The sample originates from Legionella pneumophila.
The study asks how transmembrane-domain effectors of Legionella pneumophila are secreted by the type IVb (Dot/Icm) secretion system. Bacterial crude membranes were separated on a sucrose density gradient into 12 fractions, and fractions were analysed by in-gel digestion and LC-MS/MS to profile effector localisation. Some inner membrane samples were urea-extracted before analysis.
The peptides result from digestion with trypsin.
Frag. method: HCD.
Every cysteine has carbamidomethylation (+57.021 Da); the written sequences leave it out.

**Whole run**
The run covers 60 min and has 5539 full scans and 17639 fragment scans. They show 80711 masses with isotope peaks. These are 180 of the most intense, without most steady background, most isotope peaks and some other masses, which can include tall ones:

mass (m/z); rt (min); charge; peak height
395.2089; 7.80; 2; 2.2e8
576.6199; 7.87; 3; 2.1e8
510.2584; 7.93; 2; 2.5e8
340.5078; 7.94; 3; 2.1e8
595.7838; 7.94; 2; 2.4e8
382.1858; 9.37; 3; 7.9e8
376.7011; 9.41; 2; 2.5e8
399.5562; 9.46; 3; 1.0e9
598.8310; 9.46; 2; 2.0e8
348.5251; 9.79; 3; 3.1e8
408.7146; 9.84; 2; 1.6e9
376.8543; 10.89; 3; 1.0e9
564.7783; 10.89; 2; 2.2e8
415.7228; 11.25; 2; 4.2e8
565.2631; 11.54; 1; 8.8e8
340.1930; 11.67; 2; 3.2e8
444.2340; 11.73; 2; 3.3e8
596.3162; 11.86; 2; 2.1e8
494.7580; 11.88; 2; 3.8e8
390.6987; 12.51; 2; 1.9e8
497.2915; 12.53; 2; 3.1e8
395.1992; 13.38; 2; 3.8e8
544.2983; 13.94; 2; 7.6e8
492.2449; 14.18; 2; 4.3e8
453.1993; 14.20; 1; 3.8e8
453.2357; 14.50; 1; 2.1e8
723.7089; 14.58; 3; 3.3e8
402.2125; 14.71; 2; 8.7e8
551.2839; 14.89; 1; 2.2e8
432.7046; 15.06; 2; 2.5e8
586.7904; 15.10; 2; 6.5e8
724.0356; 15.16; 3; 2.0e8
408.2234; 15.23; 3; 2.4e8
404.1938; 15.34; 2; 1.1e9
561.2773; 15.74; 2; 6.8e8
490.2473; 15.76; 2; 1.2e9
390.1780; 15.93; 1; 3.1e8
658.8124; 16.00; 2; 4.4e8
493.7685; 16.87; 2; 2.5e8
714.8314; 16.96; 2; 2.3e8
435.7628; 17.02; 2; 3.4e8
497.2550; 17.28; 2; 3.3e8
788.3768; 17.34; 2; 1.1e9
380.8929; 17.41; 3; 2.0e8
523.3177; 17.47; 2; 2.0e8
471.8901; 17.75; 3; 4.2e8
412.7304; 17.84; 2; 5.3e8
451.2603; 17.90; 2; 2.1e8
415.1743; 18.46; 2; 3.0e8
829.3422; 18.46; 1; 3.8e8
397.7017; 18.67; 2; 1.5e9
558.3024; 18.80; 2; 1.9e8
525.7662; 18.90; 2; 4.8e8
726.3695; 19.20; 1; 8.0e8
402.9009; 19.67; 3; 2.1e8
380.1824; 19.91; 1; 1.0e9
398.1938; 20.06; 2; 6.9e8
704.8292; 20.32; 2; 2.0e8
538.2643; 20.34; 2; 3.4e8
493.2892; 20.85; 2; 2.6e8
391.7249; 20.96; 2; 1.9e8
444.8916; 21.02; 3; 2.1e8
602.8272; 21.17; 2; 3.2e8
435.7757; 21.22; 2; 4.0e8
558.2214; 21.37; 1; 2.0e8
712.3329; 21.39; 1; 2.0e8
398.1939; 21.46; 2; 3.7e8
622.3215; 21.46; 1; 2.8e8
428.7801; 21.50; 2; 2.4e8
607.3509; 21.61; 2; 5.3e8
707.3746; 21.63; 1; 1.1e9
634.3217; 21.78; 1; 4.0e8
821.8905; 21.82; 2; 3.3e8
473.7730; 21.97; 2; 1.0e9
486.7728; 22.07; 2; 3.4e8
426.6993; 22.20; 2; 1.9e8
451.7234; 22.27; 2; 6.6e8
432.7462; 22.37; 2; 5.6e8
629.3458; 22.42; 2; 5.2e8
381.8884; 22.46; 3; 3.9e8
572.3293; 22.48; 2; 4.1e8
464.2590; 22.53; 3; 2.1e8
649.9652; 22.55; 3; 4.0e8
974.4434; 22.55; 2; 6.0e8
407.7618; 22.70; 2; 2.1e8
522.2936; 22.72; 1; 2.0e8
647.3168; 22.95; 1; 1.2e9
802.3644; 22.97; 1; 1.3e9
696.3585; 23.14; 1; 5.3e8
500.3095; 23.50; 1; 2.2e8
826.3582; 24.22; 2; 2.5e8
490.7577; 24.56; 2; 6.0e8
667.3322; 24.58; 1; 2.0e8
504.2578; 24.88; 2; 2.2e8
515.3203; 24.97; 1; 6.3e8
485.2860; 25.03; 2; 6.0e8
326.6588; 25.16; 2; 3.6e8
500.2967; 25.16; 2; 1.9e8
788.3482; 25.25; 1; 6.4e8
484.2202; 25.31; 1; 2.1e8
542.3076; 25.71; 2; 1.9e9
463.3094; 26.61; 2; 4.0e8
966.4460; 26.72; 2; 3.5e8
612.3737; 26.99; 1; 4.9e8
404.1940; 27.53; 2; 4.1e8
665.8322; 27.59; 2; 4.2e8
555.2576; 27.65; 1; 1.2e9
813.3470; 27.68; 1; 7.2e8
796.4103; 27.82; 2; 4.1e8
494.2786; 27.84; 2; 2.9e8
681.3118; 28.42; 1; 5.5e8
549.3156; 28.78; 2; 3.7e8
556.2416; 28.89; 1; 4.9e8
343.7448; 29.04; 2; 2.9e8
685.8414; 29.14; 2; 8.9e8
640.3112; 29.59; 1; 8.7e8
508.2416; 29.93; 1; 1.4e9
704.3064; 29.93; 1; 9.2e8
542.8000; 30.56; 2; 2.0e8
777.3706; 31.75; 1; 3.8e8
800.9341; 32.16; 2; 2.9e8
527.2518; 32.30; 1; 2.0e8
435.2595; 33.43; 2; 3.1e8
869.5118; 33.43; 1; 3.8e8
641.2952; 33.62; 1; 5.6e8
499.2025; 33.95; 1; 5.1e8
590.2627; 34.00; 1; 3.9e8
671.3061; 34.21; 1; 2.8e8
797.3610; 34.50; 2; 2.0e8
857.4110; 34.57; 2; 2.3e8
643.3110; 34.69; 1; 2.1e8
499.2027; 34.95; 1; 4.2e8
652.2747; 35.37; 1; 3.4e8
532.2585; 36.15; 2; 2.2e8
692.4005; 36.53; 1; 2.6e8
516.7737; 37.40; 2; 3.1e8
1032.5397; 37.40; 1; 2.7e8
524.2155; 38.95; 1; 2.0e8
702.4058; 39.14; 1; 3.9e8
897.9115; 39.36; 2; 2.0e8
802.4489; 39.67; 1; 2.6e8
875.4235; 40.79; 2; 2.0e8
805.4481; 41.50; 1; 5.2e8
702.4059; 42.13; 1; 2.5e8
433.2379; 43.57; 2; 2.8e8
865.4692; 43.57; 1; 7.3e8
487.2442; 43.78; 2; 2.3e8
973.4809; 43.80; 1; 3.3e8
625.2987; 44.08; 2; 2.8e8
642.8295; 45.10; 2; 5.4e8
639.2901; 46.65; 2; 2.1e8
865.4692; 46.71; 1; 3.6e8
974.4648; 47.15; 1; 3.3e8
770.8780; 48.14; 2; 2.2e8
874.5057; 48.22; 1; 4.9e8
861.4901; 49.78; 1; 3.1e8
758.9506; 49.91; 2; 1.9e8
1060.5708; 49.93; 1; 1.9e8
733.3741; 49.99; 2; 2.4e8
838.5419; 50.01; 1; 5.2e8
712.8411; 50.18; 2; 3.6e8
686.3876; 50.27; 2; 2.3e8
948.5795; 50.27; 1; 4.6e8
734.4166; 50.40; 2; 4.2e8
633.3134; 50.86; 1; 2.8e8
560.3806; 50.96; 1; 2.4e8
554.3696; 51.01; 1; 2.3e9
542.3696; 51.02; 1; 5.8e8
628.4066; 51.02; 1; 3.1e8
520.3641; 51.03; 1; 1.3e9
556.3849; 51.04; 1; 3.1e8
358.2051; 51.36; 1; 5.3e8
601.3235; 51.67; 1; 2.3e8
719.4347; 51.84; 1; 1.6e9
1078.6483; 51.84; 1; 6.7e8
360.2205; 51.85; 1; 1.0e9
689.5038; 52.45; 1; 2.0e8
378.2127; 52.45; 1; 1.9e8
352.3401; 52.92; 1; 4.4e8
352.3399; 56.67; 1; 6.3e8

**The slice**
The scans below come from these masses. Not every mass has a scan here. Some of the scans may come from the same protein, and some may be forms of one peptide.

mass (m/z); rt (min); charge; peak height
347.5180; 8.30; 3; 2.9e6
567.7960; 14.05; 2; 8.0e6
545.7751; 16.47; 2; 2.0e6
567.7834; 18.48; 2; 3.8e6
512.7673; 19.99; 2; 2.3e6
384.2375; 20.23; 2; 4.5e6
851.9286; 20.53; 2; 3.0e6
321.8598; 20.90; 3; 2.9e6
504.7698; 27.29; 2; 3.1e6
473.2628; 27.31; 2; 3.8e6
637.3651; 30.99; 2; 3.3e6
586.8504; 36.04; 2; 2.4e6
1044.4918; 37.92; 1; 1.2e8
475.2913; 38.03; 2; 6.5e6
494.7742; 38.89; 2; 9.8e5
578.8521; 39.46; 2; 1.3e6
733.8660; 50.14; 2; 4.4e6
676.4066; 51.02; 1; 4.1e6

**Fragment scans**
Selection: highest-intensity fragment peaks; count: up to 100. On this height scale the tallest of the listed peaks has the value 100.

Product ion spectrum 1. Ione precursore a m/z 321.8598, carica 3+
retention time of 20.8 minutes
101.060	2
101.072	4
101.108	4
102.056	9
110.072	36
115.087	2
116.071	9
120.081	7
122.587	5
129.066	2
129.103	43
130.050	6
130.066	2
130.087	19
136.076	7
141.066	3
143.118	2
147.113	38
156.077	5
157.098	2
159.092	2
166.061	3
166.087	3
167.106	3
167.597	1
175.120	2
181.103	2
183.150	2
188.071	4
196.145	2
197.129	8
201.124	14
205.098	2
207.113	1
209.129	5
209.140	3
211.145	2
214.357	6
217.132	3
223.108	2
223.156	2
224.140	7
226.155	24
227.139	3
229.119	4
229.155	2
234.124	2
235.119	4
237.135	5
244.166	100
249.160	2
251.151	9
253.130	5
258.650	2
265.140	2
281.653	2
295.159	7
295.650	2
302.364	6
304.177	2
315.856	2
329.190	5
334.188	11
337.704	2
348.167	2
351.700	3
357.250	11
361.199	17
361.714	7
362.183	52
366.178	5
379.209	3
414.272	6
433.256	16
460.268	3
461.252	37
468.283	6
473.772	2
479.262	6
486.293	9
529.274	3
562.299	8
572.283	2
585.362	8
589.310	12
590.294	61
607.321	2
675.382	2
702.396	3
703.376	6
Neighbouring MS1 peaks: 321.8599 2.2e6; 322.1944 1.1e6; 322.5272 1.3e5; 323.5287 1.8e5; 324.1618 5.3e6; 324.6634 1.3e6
Peak labels: a1 = 101.07 | imm K = 101.11 | imm E = 102.06 | imm H = 110.07 | y2^2 = 122.59 | y1-H2O = 129.10 | y1-NH3 = 130.09 | y1 = 147.11 | b3-H2O^2 = 181.10 | int LP-CO = 183.15 | int VE-CO = 201.12 | int HV-CO = 209.14 | int LP = 211.15 | int LH-CO = 223.16 | b2-H2O = 224.14 | y2-H2O = 226.16 | y2-NH3 = 227.14 | int VE = 229.12 | int HV = 237.14 | y2 = 244.17 | int LH = 251.15 | b5-H2O^2 = 295.16 | b5-NH3^2 = 295.65 | precursor-H2O^3 = 315.86 | int HVE-H2O = 348.17 | b6-H2O^2 = 351.70 | y3 = 357.25 | b3-H2O = 361.20 | y6^2 = 361.71 | b3-NH3 = 362.18 | int HVE = 366.18 | b3 = 379.21 | b4-H2O = 460.27 | b4-NH3 = 461.25 | y4-H2O = 468.28 | int LHVE = 479.26 | y4 = 486.29 | y5 = 585.36 | b5-H2O = 589.31 | b5-NH3 = 590.29 | b5 = 607.32 | b6-H2O = 702.40 | b6-NH3 = 703.38
Peptide call: QLHVELPK [99%]
From: Sn-glycerol-3-phosphate ABC transporter ATP-binding protein UgpC (ugpC, A0A128ZK15)

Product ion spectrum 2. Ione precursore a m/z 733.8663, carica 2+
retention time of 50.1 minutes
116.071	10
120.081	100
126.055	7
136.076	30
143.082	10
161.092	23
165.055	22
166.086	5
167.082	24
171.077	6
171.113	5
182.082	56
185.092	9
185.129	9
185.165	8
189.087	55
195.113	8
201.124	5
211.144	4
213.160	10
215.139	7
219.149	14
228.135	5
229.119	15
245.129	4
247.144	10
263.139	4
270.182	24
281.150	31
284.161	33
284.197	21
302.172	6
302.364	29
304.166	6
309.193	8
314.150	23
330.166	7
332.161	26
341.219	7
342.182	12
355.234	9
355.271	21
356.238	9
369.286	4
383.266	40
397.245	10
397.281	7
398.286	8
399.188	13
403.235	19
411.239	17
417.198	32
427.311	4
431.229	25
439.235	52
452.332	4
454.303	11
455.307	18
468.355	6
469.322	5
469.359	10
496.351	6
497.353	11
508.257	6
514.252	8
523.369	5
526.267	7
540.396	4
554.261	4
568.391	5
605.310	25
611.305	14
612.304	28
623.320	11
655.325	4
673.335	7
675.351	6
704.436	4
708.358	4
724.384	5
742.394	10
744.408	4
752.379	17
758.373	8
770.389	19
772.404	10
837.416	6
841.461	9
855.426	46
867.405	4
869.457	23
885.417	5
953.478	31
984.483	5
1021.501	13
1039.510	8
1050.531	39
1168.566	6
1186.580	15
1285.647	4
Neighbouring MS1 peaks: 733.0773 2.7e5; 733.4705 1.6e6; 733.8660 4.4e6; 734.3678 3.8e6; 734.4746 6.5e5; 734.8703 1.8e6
Peak labels: none made
Peptide call: unassigned

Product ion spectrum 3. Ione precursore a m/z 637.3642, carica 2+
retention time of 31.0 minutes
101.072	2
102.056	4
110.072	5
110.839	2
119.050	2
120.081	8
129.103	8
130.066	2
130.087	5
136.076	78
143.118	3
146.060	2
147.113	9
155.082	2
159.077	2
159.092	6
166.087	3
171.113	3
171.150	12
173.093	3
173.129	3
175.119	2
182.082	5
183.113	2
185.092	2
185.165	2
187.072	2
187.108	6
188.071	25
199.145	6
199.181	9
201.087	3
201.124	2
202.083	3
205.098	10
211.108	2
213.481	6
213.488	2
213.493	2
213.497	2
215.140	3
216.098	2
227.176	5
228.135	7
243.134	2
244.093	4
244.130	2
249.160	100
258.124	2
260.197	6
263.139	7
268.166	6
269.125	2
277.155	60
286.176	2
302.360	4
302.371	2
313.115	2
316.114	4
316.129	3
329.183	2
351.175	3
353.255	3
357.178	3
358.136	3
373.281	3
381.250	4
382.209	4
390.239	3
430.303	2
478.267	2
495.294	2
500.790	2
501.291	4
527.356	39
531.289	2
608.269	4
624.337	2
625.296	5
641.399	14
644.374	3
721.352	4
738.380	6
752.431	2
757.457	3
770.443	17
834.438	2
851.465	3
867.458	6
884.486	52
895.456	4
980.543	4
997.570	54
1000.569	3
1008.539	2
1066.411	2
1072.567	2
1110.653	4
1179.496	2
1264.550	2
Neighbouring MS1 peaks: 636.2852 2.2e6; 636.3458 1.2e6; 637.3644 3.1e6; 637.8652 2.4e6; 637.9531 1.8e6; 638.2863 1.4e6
Peak labels: imm E = 102.06 | y1-H2O = 129.10 | y1-NH3 = 130.09 | imm Y = 136.08 | int GL-CO = 143.12 | y1 = 147.11 | int PG = 155.08 | int GL = 171.11 | int LI-CO = 199.18 | int NE-CO = 216.10 | int LI = 227.18 | int IN = 228.14 | int NE = 244.09 | a2 = 249.16 | y2 = 260.20 | int PGL = 268.17 | int NPG = 269.13 | b2 = 277.16 | int INE = 357.18 | int NEN = 358.14 | y3 = 373.28 | int PGLI = 381.25 | int NPGL = 382.21 | b3 = 390.24 | y4 = 430.30 | y5 = 527.36 | y6 = 641.40 | y7-H2O = 752.43 | y7 = 770.44 | y8-NH3 = 867.46 | y8 = 884.49 | y9-NH3 = 980.54 | y9 = 997.57 | y10 = 1110.65
Peptide call: YLINENPGLIK [99%]
From: TolC family protein (O6C86_13570, A0AAP3HG09)

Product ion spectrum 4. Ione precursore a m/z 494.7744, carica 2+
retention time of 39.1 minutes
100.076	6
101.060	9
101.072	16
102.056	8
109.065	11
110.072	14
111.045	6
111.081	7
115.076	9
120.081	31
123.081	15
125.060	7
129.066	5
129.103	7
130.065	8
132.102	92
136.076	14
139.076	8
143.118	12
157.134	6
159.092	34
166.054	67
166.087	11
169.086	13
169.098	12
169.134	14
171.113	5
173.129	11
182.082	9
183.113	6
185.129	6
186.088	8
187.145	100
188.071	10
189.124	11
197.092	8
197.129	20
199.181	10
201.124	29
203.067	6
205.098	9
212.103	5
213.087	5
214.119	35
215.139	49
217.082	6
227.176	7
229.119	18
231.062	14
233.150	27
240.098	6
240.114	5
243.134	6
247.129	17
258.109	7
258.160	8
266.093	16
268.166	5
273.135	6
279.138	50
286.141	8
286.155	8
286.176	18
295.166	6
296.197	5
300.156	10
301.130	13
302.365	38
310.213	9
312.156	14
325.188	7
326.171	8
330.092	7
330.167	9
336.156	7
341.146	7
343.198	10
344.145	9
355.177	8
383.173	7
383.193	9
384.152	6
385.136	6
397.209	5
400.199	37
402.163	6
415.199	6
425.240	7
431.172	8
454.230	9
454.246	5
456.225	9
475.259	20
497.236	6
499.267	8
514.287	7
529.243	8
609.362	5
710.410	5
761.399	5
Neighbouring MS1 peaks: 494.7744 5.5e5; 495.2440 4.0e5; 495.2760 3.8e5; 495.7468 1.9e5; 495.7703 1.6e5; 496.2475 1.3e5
Peak labels: y1-CH4SO = 102.06 | y1 = 166.05 | a2 = 187.15 | b2-H2O = 197.13 | b2 = 215.14 | b3-H2O = 268.17 | y2 = 279.14 | b3 = 286.18 | int ALD = 300.16 | int PVL = 310.21 | int DPV = 312.16 | int LDP = 326.17 | int ALDP = 397.21 | int LDPV = 425.24 | y4 = 475.26 | b5 = 514.29 | b7 = 710.41
Peptide call: TIALDPVLM(+15.99) [99%]
From: ABC transporter ATP-binding protein (JBJ86_11145, A0AAN5T257)

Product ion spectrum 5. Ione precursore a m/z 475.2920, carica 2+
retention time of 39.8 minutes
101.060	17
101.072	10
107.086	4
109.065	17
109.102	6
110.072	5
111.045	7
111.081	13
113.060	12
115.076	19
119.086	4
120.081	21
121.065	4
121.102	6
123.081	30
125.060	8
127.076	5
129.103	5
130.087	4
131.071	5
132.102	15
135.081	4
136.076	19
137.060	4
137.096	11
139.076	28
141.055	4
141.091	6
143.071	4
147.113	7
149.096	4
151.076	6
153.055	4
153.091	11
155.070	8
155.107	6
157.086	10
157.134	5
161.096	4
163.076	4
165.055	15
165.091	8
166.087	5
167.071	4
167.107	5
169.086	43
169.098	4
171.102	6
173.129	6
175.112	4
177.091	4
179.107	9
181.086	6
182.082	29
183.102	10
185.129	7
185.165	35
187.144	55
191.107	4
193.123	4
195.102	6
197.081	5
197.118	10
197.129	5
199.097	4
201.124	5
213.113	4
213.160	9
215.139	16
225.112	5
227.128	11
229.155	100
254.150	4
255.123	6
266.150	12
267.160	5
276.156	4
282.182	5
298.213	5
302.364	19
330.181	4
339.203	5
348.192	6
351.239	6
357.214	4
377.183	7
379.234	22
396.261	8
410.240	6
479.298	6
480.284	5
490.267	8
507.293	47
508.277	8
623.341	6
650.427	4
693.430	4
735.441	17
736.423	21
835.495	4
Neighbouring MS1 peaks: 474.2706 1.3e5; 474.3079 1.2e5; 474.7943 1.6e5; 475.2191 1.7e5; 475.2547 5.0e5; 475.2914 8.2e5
Peak labels: imm F = 120.08 | y1-H2O = 129.10 | y1-NH3 = 130.09 | y1 = 147.11 | a2 = 185.17 | b2 = 213.16 | y2 = 276.16 | y5 = 623.34 | y6 = 736.42 | y7 = 835.50
Peptide call: LVLSFLEK isolated at M+1 [60%] / other [40%]
From: Alpha/beta hydrolase (JBJ86_12175, A0AAN5PJF8), if the peptide is right

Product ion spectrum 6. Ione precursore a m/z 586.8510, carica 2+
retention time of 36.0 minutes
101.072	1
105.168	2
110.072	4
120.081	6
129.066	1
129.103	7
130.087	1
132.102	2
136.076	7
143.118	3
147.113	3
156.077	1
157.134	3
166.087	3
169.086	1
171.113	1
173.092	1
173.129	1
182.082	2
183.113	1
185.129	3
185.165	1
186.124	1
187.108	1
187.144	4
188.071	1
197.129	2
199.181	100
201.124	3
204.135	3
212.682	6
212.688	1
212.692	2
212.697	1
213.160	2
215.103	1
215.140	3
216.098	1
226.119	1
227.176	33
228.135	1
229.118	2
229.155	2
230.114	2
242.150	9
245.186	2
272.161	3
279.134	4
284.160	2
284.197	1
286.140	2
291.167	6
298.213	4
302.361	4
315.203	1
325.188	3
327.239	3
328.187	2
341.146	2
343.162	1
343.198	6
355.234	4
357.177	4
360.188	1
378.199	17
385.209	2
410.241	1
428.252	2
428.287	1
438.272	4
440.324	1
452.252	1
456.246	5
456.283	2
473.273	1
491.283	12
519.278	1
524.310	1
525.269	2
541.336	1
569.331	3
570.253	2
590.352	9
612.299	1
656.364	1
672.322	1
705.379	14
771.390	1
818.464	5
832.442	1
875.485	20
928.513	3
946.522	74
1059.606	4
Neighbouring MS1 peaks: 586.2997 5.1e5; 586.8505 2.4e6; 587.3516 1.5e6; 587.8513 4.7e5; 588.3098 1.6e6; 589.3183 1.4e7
Peak labels: int AG-CO = 101.07 | int AG = 129.07 | y1-H2O = 129.10 | y1-NH3 = 130.09 | int GL-CO = 143.12 | y1 = 147.11 | int IA-CO = 157.13 | int GL = 171.11 | int LS-CO = 173.13 | int LS-H2O = 183.11 | int IA = 185.13 | int VL-CO = 185.17 | y2-H2O = 186.12 | y2-NH3 = 187.11 | a2 = 199.18 | int LS = 201.12 | y2 = 204.14 | int VL = 213.16 | int DV = 215.10 | b2 = 227.18 | int LD = 229.12 | int IAG = 242.15 | int GLD = 286.14 | y3 = 291.17 | b3 = 298.21 | a4 = 327.24 | int LDV = 328.19 | b4 = 355.23 | int AGLD = 357.18 | y4-H2O = 360.19 | y4 = 378.20 | int GLDV = 385.21 | y5-H2O = 473.27 | y5 = 491.28 | y6 = 590.35 | y7 = 705.38 | y8 = 818.46 | y9 = 875.49 | y10-H2O = 928.51 | y10 = 946.52 | y11 = 1059.61
Peptide call: LIAGLDVLSSGK [99%]
From: Sn-glycerol-3-phosphate ABC transporter ATP-binding protein UgpC (ugpC, A0A128ZK15)

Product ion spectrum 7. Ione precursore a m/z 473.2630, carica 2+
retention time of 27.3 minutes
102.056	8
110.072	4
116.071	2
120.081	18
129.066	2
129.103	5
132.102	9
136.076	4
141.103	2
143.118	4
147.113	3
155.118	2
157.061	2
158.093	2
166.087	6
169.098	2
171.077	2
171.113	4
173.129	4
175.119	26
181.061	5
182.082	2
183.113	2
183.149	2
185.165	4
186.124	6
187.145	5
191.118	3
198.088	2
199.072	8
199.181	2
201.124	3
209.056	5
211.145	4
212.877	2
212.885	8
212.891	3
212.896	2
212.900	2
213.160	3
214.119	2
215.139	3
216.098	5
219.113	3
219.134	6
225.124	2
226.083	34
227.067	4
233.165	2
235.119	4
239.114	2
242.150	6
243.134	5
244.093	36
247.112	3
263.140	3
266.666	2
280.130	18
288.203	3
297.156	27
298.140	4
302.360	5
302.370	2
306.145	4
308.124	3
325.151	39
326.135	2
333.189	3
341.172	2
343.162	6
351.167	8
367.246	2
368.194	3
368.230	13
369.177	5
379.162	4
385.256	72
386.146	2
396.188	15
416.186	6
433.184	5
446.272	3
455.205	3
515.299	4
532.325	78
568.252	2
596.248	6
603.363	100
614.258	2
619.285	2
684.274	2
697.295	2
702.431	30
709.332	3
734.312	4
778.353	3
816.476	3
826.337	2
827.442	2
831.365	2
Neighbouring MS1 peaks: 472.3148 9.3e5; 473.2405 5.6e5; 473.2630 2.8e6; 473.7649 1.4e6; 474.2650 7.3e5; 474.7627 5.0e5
Peak labels: a1 = 102.06 | imm F = 120.08 | int VA-CO = 143.12 | y1-NH3 = 158.09 | int VA = 171.11 | y1 = 175.12 | int PL-CO = 183.15 | int NV-CO = 186.12 | int AF-CO = 191.12 | int PL = 211.15 | int NV = 214.12 | a2 = 216.10 | int AF = 219.11 | b2-H2O = 226.08 | b2-NH3 = 227.07 | b2 = 244.09 | y4^2 = 266.67 | y2 = 288.20 | b3-H2O = 325.15 | b3-NH3 = 326.14 | b3 = 343.16 | y3-H2O = 367.25 | y3-NH3 = 368.23 | y3 = 385.26 | b4-H2O = 396.19 | y4-NH3 = 515.30 | y4 = 532.33 | y5 = 603.36 | y6 = 702.43 | y7 = 816.48
Peptide call: ENVAFPLR [99%]
From: ABC transporter ATP-binding protein (JBJ86_11145, A0AAN5T257)

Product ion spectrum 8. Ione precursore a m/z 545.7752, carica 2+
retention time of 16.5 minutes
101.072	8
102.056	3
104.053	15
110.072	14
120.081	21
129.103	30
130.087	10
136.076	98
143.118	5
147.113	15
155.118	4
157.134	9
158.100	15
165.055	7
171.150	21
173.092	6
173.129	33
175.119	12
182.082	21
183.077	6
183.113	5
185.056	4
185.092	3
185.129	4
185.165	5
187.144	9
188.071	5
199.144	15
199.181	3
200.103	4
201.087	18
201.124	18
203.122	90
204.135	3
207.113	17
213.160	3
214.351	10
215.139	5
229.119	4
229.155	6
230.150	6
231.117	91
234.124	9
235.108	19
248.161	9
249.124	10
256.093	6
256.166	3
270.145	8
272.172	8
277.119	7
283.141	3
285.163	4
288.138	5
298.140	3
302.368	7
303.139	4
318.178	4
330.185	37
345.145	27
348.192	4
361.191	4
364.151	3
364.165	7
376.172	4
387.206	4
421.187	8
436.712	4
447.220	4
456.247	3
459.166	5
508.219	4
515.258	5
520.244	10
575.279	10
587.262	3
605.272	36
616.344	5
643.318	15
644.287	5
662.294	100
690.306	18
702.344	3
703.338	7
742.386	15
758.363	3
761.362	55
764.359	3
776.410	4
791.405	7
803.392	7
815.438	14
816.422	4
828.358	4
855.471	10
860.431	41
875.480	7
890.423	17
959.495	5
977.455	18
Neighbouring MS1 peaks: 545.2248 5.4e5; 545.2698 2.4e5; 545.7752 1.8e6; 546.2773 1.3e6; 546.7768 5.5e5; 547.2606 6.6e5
Peak labels: imm M = 104.05 | y1-H2O = 129.10 | y1-NH3 = 130.09 | y1 = 147.11 | a2 = 203.12 | y2 = 204.14 | b2 = 231.12 | int VVG = 256.17 | y6^2 = 303.14 | b3 = 330.19 | y3 = 364.17 | y4 = 421.19 | int PSGCG = 459.17 | y5 = 508.22 | y6-H2O = 587.26 | y6 = 605.27 | y7-H2O = 644.29 | y7 = 662.29 | y8 = 761.36 | y9 = 860.43 | y10 = 959.50
Peptide call: MVVVGPSGCGK [99%]
From: Sn-glycerol-3-phosphate ABC transporter ATP-binding protein UgpC (ugpC, A0A128ZK15)

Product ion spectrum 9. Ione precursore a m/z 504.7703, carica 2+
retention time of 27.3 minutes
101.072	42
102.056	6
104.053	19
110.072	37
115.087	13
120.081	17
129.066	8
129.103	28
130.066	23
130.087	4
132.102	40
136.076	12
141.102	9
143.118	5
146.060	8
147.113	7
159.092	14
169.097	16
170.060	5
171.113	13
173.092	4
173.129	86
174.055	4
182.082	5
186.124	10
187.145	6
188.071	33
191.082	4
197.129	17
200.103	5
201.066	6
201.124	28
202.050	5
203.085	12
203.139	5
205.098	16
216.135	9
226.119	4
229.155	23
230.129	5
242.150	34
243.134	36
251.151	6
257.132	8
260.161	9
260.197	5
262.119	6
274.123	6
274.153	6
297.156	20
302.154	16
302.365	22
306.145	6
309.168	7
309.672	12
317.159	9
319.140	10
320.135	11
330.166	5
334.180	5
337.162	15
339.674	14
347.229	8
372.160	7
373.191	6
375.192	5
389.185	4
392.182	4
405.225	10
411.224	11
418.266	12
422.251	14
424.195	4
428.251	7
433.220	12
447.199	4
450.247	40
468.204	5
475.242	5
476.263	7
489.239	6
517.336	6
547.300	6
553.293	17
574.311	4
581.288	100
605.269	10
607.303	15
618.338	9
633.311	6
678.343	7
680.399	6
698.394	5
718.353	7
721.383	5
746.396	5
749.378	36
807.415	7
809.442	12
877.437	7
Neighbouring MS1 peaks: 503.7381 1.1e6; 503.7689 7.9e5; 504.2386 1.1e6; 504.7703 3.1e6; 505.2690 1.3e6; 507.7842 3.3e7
Peak labels: a2 = 101.07 | imm M = 104.05 | imm H = 110.07 | b2 = 129.07 | y1 = 132.10 | b3 = 200.10 | y2-H2O = 242.15 | y2-NH3 = 243.13 | y2 = 260.16 | int PAQ = 297.16 | a4 = 309.17 | b4 = 337.16 | b7^2 = 339.67 | b8^2 = 375.19 | y7^2 = 405.23 | y4-NH3 = 411.22 | a5 = 422.25 | y4 = 428.25 | b5 = 450.25 | y9^2 = 476.26 | a6 = 553.29 | b6 = 581.29 | b7 = 678.34 | a8 = 721.38 | b8 = 749.38 | y7 = 809.44 | b9 = 877.44
Peptide call: GAAHLMPAQL [99%]
From: ABC transporter ATP-binding protein (JBJ86_11145, A0AAN5T257)

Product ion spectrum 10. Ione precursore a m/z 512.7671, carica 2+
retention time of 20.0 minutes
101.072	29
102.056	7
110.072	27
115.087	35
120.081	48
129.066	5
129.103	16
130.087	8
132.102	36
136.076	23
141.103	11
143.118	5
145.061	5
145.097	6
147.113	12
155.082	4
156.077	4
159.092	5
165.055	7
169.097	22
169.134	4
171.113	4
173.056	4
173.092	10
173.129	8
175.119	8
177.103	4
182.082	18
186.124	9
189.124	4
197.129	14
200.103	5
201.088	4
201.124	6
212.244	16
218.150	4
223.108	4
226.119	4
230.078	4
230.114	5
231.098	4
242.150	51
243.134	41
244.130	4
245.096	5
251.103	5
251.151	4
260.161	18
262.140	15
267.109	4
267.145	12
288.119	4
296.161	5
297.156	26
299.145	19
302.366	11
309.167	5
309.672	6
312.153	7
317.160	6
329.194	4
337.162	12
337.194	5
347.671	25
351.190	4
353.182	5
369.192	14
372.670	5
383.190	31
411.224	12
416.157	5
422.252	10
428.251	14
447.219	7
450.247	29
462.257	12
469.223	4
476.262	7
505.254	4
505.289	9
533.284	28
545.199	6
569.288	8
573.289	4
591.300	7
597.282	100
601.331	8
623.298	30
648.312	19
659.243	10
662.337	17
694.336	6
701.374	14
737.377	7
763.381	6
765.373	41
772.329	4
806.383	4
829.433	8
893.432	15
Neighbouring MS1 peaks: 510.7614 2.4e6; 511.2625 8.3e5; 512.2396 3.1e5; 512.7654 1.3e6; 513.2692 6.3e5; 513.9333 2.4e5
Against scan 9, the neutral mass is about 15.99 Da heavier. Recurring here: scan 9's b2, b3, b4, b5, y1, y2 and y4. Moved by the same mass, divided by the ion's charge: that scan's b6 to 597.28, b7 to 694.34, b7^2 to 347.67, b8 to 765.37, b8^2 to 383.19.
Peak labels: a2 = 101.07 | imm H = 110.07 | b2 = 129.07 | y1 = 132.10 | b3 = 200.10 | y2-H2O = 242.15 | y2-NH3 = 243.13 | y2 = 260.16 | int PAQ = 297.16 | b6^2 = 299.15 | a4 = 309.17 | b4 = 337.16 | b7^2 = 347.67 | b8^2 = 383.19 | y4-NH3 = 411.22 | a5 = 422.25 | y4 = 428.25 | b9^2 = 447.22 | b5 = 450.25 | int AHLM(+15.99) = 469.22 | b6-CH4SO = 533.28 | a6 = 569.29 | b6 = 597.28 | b7 = 694.34 | b8-CH4SO = 701.37 | a8 = 737.38 | b8 = 765.37 | b9-CH4SO = 829.43 | b9 = 893.43
Peptide call: GAAHLM(+15.99)PAQL [99%]
From: ABC transporter ATP-binding protein (JBJ86_11145, A0AAN5T257)

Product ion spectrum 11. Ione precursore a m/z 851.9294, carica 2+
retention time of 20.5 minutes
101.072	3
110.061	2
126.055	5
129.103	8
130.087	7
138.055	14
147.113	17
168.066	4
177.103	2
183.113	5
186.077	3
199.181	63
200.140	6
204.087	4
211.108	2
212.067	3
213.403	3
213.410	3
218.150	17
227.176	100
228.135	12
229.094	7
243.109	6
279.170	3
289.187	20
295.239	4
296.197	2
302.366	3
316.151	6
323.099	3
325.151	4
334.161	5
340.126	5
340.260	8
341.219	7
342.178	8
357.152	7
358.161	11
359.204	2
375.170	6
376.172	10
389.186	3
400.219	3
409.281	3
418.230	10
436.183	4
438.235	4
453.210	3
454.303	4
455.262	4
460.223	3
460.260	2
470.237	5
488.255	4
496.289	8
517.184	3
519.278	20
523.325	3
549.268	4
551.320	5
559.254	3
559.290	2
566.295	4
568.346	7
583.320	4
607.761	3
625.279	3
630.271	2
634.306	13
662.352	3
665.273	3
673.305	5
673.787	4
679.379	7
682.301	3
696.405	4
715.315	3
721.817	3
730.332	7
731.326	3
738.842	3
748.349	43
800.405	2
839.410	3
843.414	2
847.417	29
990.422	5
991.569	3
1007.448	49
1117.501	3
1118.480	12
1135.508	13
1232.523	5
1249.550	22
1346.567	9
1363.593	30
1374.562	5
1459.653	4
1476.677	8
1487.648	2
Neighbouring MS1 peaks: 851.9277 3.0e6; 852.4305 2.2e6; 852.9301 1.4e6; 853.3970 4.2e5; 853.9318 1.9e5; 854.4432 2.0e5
Peak labels: imm Q = 101.07 | y1-H2O = 129.10 | y1-NH3 = 130.09 | y1 = 147.11 | a2 = 199.18 | y2-H2O = 200.14 | y2 = 218.15 | b2 = 227.18 | int IN = 228.14 | int NN = 229.09 | int NQ = 243.11 | y3 = 289.19 | b3 = 340.26 | int LIN = 341.22 | int INN = 342.18 | int NNQ = 357.15 | y4-H2O = 400.22 | y4 = 418.23 | b4 = 454.30 | int LINN = 455.26 | int INNQ = 470.24 | int NNQC = 517.18 | y5 = 519.28 | b5-NH3 = 551.32 | y10-H2O^2 = 559.25 | b5 = 568.35 | y11^2 = 625.28 | y6 = 634.31 | y12-NH3^2 = 673.79 | b6-NH3 = 679.38 | y12^2 = 682.30 | b6 = 696.41 | y7-H2O = 730.33 | y7-NH3 = 731.33 | y13^2 = 738.84 | y7 = 748.35 | b7-NH3 = 839.41 | precursor-NH3^2 = 843.41 | y8 = 847.42 | y9-NH3 = 990.42 | y9 = 1007.45 | y10-H2O = 1117.50 | y10-NH3 = 1118.48 | y10 = 1135.51 | y11-NH3 = 1232.52 | y11 = 1249.55 | y12-NH3 = 1346.57 | y12 = 1363.59 | y13-NH3 = 1459.65 | y13 = 1476.68
Peptide call: ILINNQCVNDTEAAK [99%]
From: Sn-glycerol-3-phosphate ABC transporter ATP-binding protein UgpC (ugpC, A0A128ZK15)

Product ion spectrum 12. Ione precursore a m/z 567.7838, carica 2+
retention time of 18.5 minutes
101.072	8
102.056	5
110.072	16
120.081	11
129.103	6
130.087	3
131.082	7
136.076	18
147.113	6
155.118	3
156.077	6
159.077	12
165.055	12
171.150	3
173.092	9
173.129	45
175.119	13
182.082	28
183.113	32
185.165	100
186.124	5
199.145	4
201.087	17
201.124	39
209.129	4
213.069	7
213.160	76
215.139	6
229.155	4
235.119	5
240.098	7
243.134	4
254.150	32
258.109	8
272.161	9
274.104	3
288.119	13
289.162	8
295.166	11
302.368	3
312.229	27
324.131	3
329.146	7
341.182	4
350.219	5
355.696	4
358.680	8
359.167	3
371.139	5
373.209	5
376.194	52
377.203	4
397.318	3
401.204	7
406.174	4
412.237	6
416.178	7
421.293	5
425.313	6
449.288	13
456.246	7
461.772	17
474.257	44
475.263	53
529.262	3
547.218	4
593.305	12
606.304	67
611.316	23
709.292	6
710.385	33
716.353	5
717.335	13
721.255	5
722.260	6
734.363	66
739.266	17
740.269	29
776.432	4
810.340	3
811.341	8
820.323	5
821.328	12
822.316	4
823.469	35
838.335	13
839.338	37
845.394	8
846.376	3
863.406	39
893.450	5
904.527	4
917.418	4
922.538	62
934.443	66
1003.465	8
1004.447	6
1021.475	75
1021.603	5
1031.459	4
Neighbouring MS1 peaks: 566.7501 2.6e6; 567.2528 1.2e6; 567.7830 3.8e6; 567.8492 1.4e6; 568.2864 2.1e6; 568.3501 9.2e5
Peak labels: imm Q = 101.07 | imm E = 102.06 | int SA-CO = 131.08 | int SA = 159.08 | int AE-CO = 173.09 | a2 = 173.13 | y1 = 175.12 | b2-H2O = 183.11 | int AE = 201.09 | b2 = 201.12 | int EQ-H2O = 240.10 | b3-H2O = 254.15 | int EQ = 258.11 | b3 = 272.16 | int SAE = 288.12 | y2 = 289.16 | int AEQ = 329.15 | y6-H2O^2 = 358.68 | y3-NH3 = 359.17 | a4 = 373.21 | y3 = 376.19 | b4 = 401.20 | int SAEQ = 416.18 | y4 = 475.26 | b5 = 529.26 | y5 = 606.30 | y6-H2O = 716.35 | y6-NH3 = 717.34 | y6 = 734.36 | y7-H2O = 845.39 | y7-NH3 = 846.38 | y7 = 863.41 | y8-NH3 = 917.42 | y8 = 934.44 | y9-H2O = 1003.47 | y9-NH3 = 1004.45 | y9 = 1021.48
Peptide call: ISAEQMVSNR [99%]
From: Sn-glycerol-3-phosphate ABC transporter ATP-binding protein UgpC (ugpC, A0A128ZK15)
Apparently also in the isolation window: LVVIVHPTEK, 2+, precursor 567.85. Ions: y1 = 147.11 | b2 = 213.16 | b3 = 312.23 | y3 = 377.20 | b4 = 425.31 | y4 = 474.26 | y5 = 611.32 | y6 = 710.39 | y7 = 823.47 | y8 = 922.54 | y9 = 1021.60

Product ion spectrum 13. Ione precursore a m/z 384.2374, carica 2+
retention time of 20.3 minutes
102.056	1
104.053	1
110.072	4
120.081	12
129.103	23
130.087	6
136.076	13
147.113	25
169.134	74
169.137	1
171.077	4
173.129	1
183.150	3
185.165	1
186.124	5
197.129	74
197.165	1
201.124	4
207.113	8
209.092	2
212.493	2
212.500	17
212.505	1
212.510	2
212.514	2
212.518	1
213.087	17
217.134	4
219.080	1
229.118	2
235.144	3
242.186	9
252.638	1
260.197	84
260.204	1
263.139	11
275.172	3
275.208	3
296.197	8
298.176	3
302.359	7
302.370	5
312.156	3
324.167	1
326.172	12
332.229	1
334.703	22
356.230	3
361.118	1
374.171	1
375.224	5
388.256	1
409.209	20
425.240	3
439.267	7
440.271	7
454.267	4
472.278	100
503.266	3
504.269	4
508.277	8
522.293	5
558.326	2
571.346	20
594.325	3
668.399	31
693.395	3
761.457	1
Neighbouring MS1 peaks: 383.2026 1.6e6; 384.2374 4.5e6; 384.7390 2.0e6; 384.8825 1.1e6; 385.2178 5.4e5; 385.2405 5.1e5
Peak labels: y1-H2O = 129.10 | y1-NH3 = 130.09 | y1 = 147.11 | a2 = 169.13 | b2 = 197.13 | int DI-CO = 201.12 | int PD = 213.09 | int DI = 229.12 | y2-H2O = 242.19 | y2 = 260.20 | b3 = 296.20 | int VPD = 312.16 | int PDI = 326.17 | y6^2 = 334.70 | y3 = 375.22 | int PVPD = 409.21 | int VPDI = 425.24 | y4-H2O = 454.27 | y4 = 472.28 | b5 = 508.28 | int PVPDI = 522.29 | y5 = 571.35 | y6 = 668.40
Peptide call: VPVPDIK [99%]
From: Alpha/beta hydrolase (JBJ86_12175, A0AAN5PJF8)

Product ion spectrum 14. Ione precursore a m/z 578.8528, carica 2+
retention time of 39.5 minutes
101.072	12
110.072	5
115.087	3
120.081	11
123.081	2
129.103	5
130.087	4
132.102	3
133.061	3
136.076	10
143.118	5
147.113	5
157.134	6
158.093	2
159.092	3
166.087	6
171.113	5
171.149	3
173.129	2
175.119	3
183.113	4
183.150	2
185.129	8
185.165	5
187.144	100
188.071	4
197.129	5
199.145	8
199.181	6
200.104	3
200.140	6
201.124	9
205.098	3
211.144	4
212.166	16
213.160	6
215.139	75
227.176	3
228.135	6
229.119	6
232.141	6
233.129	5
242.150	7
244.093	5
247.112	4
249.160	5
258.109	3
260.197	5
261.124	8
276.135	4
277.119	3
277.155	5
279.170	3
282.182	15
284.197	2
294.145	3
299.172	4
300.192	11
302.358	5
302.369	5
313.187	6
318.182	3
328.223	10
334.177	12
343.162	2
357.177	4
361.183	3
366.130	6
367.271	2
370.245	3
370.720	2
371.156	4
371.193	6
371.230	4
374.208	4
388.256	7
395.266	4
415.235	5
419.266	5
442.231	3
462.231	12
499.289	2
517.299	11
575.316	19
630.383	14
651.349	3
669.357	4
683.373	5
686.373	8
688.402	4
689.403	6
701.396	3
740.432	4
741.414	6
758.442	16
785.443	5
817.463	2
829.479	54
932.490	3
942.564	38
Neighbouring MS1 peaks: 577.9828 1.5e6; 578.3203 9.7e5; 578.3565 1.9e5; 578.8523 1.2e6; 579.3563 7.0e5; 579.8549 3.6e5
Peak labels: imm Q = 101.07 | y1-H2O = 129.10 | y1-NH3 = 130.09 | y1 = 147.11 | int IA-CO = 157.13 | int IA = 185.13 | a2 = 187.14 | b2-H2O = 197.13 | int LI-CO = 199.18 | int AQ = 200.10 | b2 = 215.14 | int LI = 227.18 | int QL = 242.15 | int EQ = 258.11 | y2 = 260.20 | int IAQ = 313.19 | b3 = 328.22 | y3-H2O = 370.25 | y6-H2O^2 = 370.72 | int QLE = 371.19 | y3-NH3 = 371.23 | y3 = 388.26 | int AQLE = 442.23 | y4-H2O = 499.29 | y4 = 517.30 | y5 = 630.38 | y6-H2O = 740.43 | y6-NH3 = 741.41 | y6 = 758.44 | y7 = 829.48 | y8 = 942.56
Peptide call: TLIAQLEQLK [99%]
From: TolC family protein (O6C86_13570, A0AAP3HG09)

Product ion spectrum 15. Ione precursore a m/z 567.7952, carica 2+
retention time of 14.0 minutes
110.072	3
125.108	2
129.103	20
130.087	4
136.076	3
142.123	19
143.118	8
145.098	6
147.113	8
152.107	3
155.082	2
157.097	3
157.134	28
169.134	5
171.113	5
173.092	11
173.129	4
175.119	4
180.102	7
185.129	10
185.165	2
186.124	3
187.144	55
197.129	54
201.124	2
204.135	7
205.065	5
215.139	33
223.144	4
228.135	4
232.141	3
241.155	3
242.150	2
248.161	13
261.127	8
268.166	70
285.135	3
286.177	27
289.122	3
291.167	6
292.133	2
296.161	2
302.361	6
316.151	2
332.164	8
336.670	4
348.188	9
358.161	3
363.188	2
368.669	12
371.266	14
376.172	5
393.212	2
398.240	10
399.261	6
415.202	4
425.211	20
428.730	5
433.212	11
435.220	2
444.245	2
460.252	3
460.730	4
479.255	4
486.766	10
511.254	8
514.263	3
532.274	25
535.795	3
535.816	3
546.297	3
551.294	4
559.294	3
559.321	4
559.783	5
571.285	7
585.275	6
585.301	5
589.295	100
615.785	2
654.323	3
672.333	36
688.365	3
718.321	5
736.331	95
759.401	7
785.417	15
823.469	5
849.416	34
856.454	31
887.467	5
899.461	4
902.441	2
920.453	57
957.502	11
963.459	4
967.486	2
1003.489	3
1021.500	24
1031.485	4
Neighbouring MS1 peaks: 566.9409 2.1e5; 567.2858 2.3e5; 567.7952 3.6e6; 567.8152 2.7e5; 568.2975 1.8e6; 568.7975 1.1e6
Peak labels: y1-H2O = 129.10 | y1-NH3 = 130.09 | int TA-CO = 145.10 | y1 = 147.11 | int GP = 155.08 | int AI-CO = 157.13 | int TA = 173.09 | int AI = 185.13 | y2-H2O = 186.12 | a2 = 187.14 | b2-H2O = 197.13 | y2 = 204.14 | int M(+15.99)G = 205.07 | b2 = 215.14 | int IM(+15.99) = 261.13 | b3-H2O = 268.17 | b3 = 286.18 | y3 = 291.17 | int AIM(+15.99) = 332.16 | y8-CH4SO^2 = 336.67 | y4 = 348.19 | y8^2 = 368.67 | a4 = 371.27 | y9-CH4SO^2 = 393.21 | b4 = 399.26 | int IM(+15.99)GP = 415.20 | y9^2 = 425.21 | y10-CH4SO^2 = 428.73 | int TAIM(+15.99) = 433.21 | y5 = 435.22 | y10^2 = 460.73 | y11-CH4SO^2 = 479.26 | y11^2 = 511.25 | y6-H2O = 514.26 | y6 = 532.27 | precursor-CH4SO^2 = 535.80 | b5 = 546.30 | y7-H2O = 571.29 | y7 = 589.30 | y8-CH4SO = 672.33 | y8-H2O = 718.32 | y8 = 736.33 | y9-CH4SO = 785.42 | y9 = 849.42 | y10-CH4SO = 856.45 | y10-H2O = 902.44 | y10 = 920.45 | y11-CH4SO = 957.50 | y11-H2O = 1003.49 | y11 = 1021.50
Peptide call: ITAIM(+15.99)GPSGSGK [99%]
From: ABC transporter ATP-binding protein (JBJ86_11145, A0AAN5T257)

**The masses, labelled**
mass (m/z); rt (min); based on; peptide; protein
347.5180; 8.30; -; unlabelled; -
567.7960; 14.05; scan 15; ITAIM(+15.99)GPSGSGK; ABC transporter ATP-binding protein (A0AAN5T257)
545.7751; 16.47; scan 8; MVVVGPSGCGK; ugpC
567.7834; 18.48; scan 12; ISAEQMVSNR; ugpC
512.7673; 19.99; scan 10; GAAHLM(+15.99)PAQL; ABC transporter ATP-binding protein (A0AAN5T257)
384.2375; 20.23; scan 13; VPVPDIK; Alpha/beta hydrolase (A0AAN5PJF8)
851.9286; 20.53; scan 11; ILINNQCVNDTEAAK; ugpC
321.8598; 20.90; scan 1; QLHVELPK; ugpC
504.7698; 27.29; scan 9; GAAHLMPAQL; ABC transporter ATP-binding protein (A0AAN5T257)
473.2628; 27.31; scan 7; ENVAFPLR; ABC transporter ATP-binding protein (A0AAN5T257)
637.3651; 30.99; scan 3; YLINENPGLIK; TolC family protein (A0AAP3HG09)
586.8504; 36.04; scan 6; LIAGLDVLSSGK; ugpC
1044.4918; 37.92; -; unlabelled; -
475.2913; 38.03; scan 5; LVLSFLEK isolated at M+1 (uncertain); Alpha/beta hydrolase (A0AAN5PJF8), if the peptide is right
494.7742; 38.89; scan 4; TIALDPVLM(+15.99); ABC transporter ATP-binding protein (A0AAN5T257)
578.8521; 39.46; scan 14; TLIAQLEQLK; TolC family protein (A0AAP3HG09)
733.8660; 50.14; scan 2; unlabelled; -
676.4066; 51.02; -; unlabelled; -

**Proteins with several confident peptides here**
- Scans 1, 6, 8, 11 and 12: 5 peptides of Sn-glycerol-3-phosphate ABC transporter ATP-binding protein UgpC (ugpC, A0A128ZK15). These scans cover residues 32-42, 48-74 and 327-344 of its 363 residues.
- Scans 3 and 14: 2 peptides of TolC family protein (O6C86_13570, A0AAP3HG09). These scans cover residues 171-180 and 240-250 of its 450 residues.
- Scans 4, 7, 9, 10 and 15: 4 peptides of ABC transporter ATP-binding protein (JBJ86_11145, A0AAN5T257). These scans cover residues 33-44, 101-108, 133-142 and 155-163 of its 265 residues.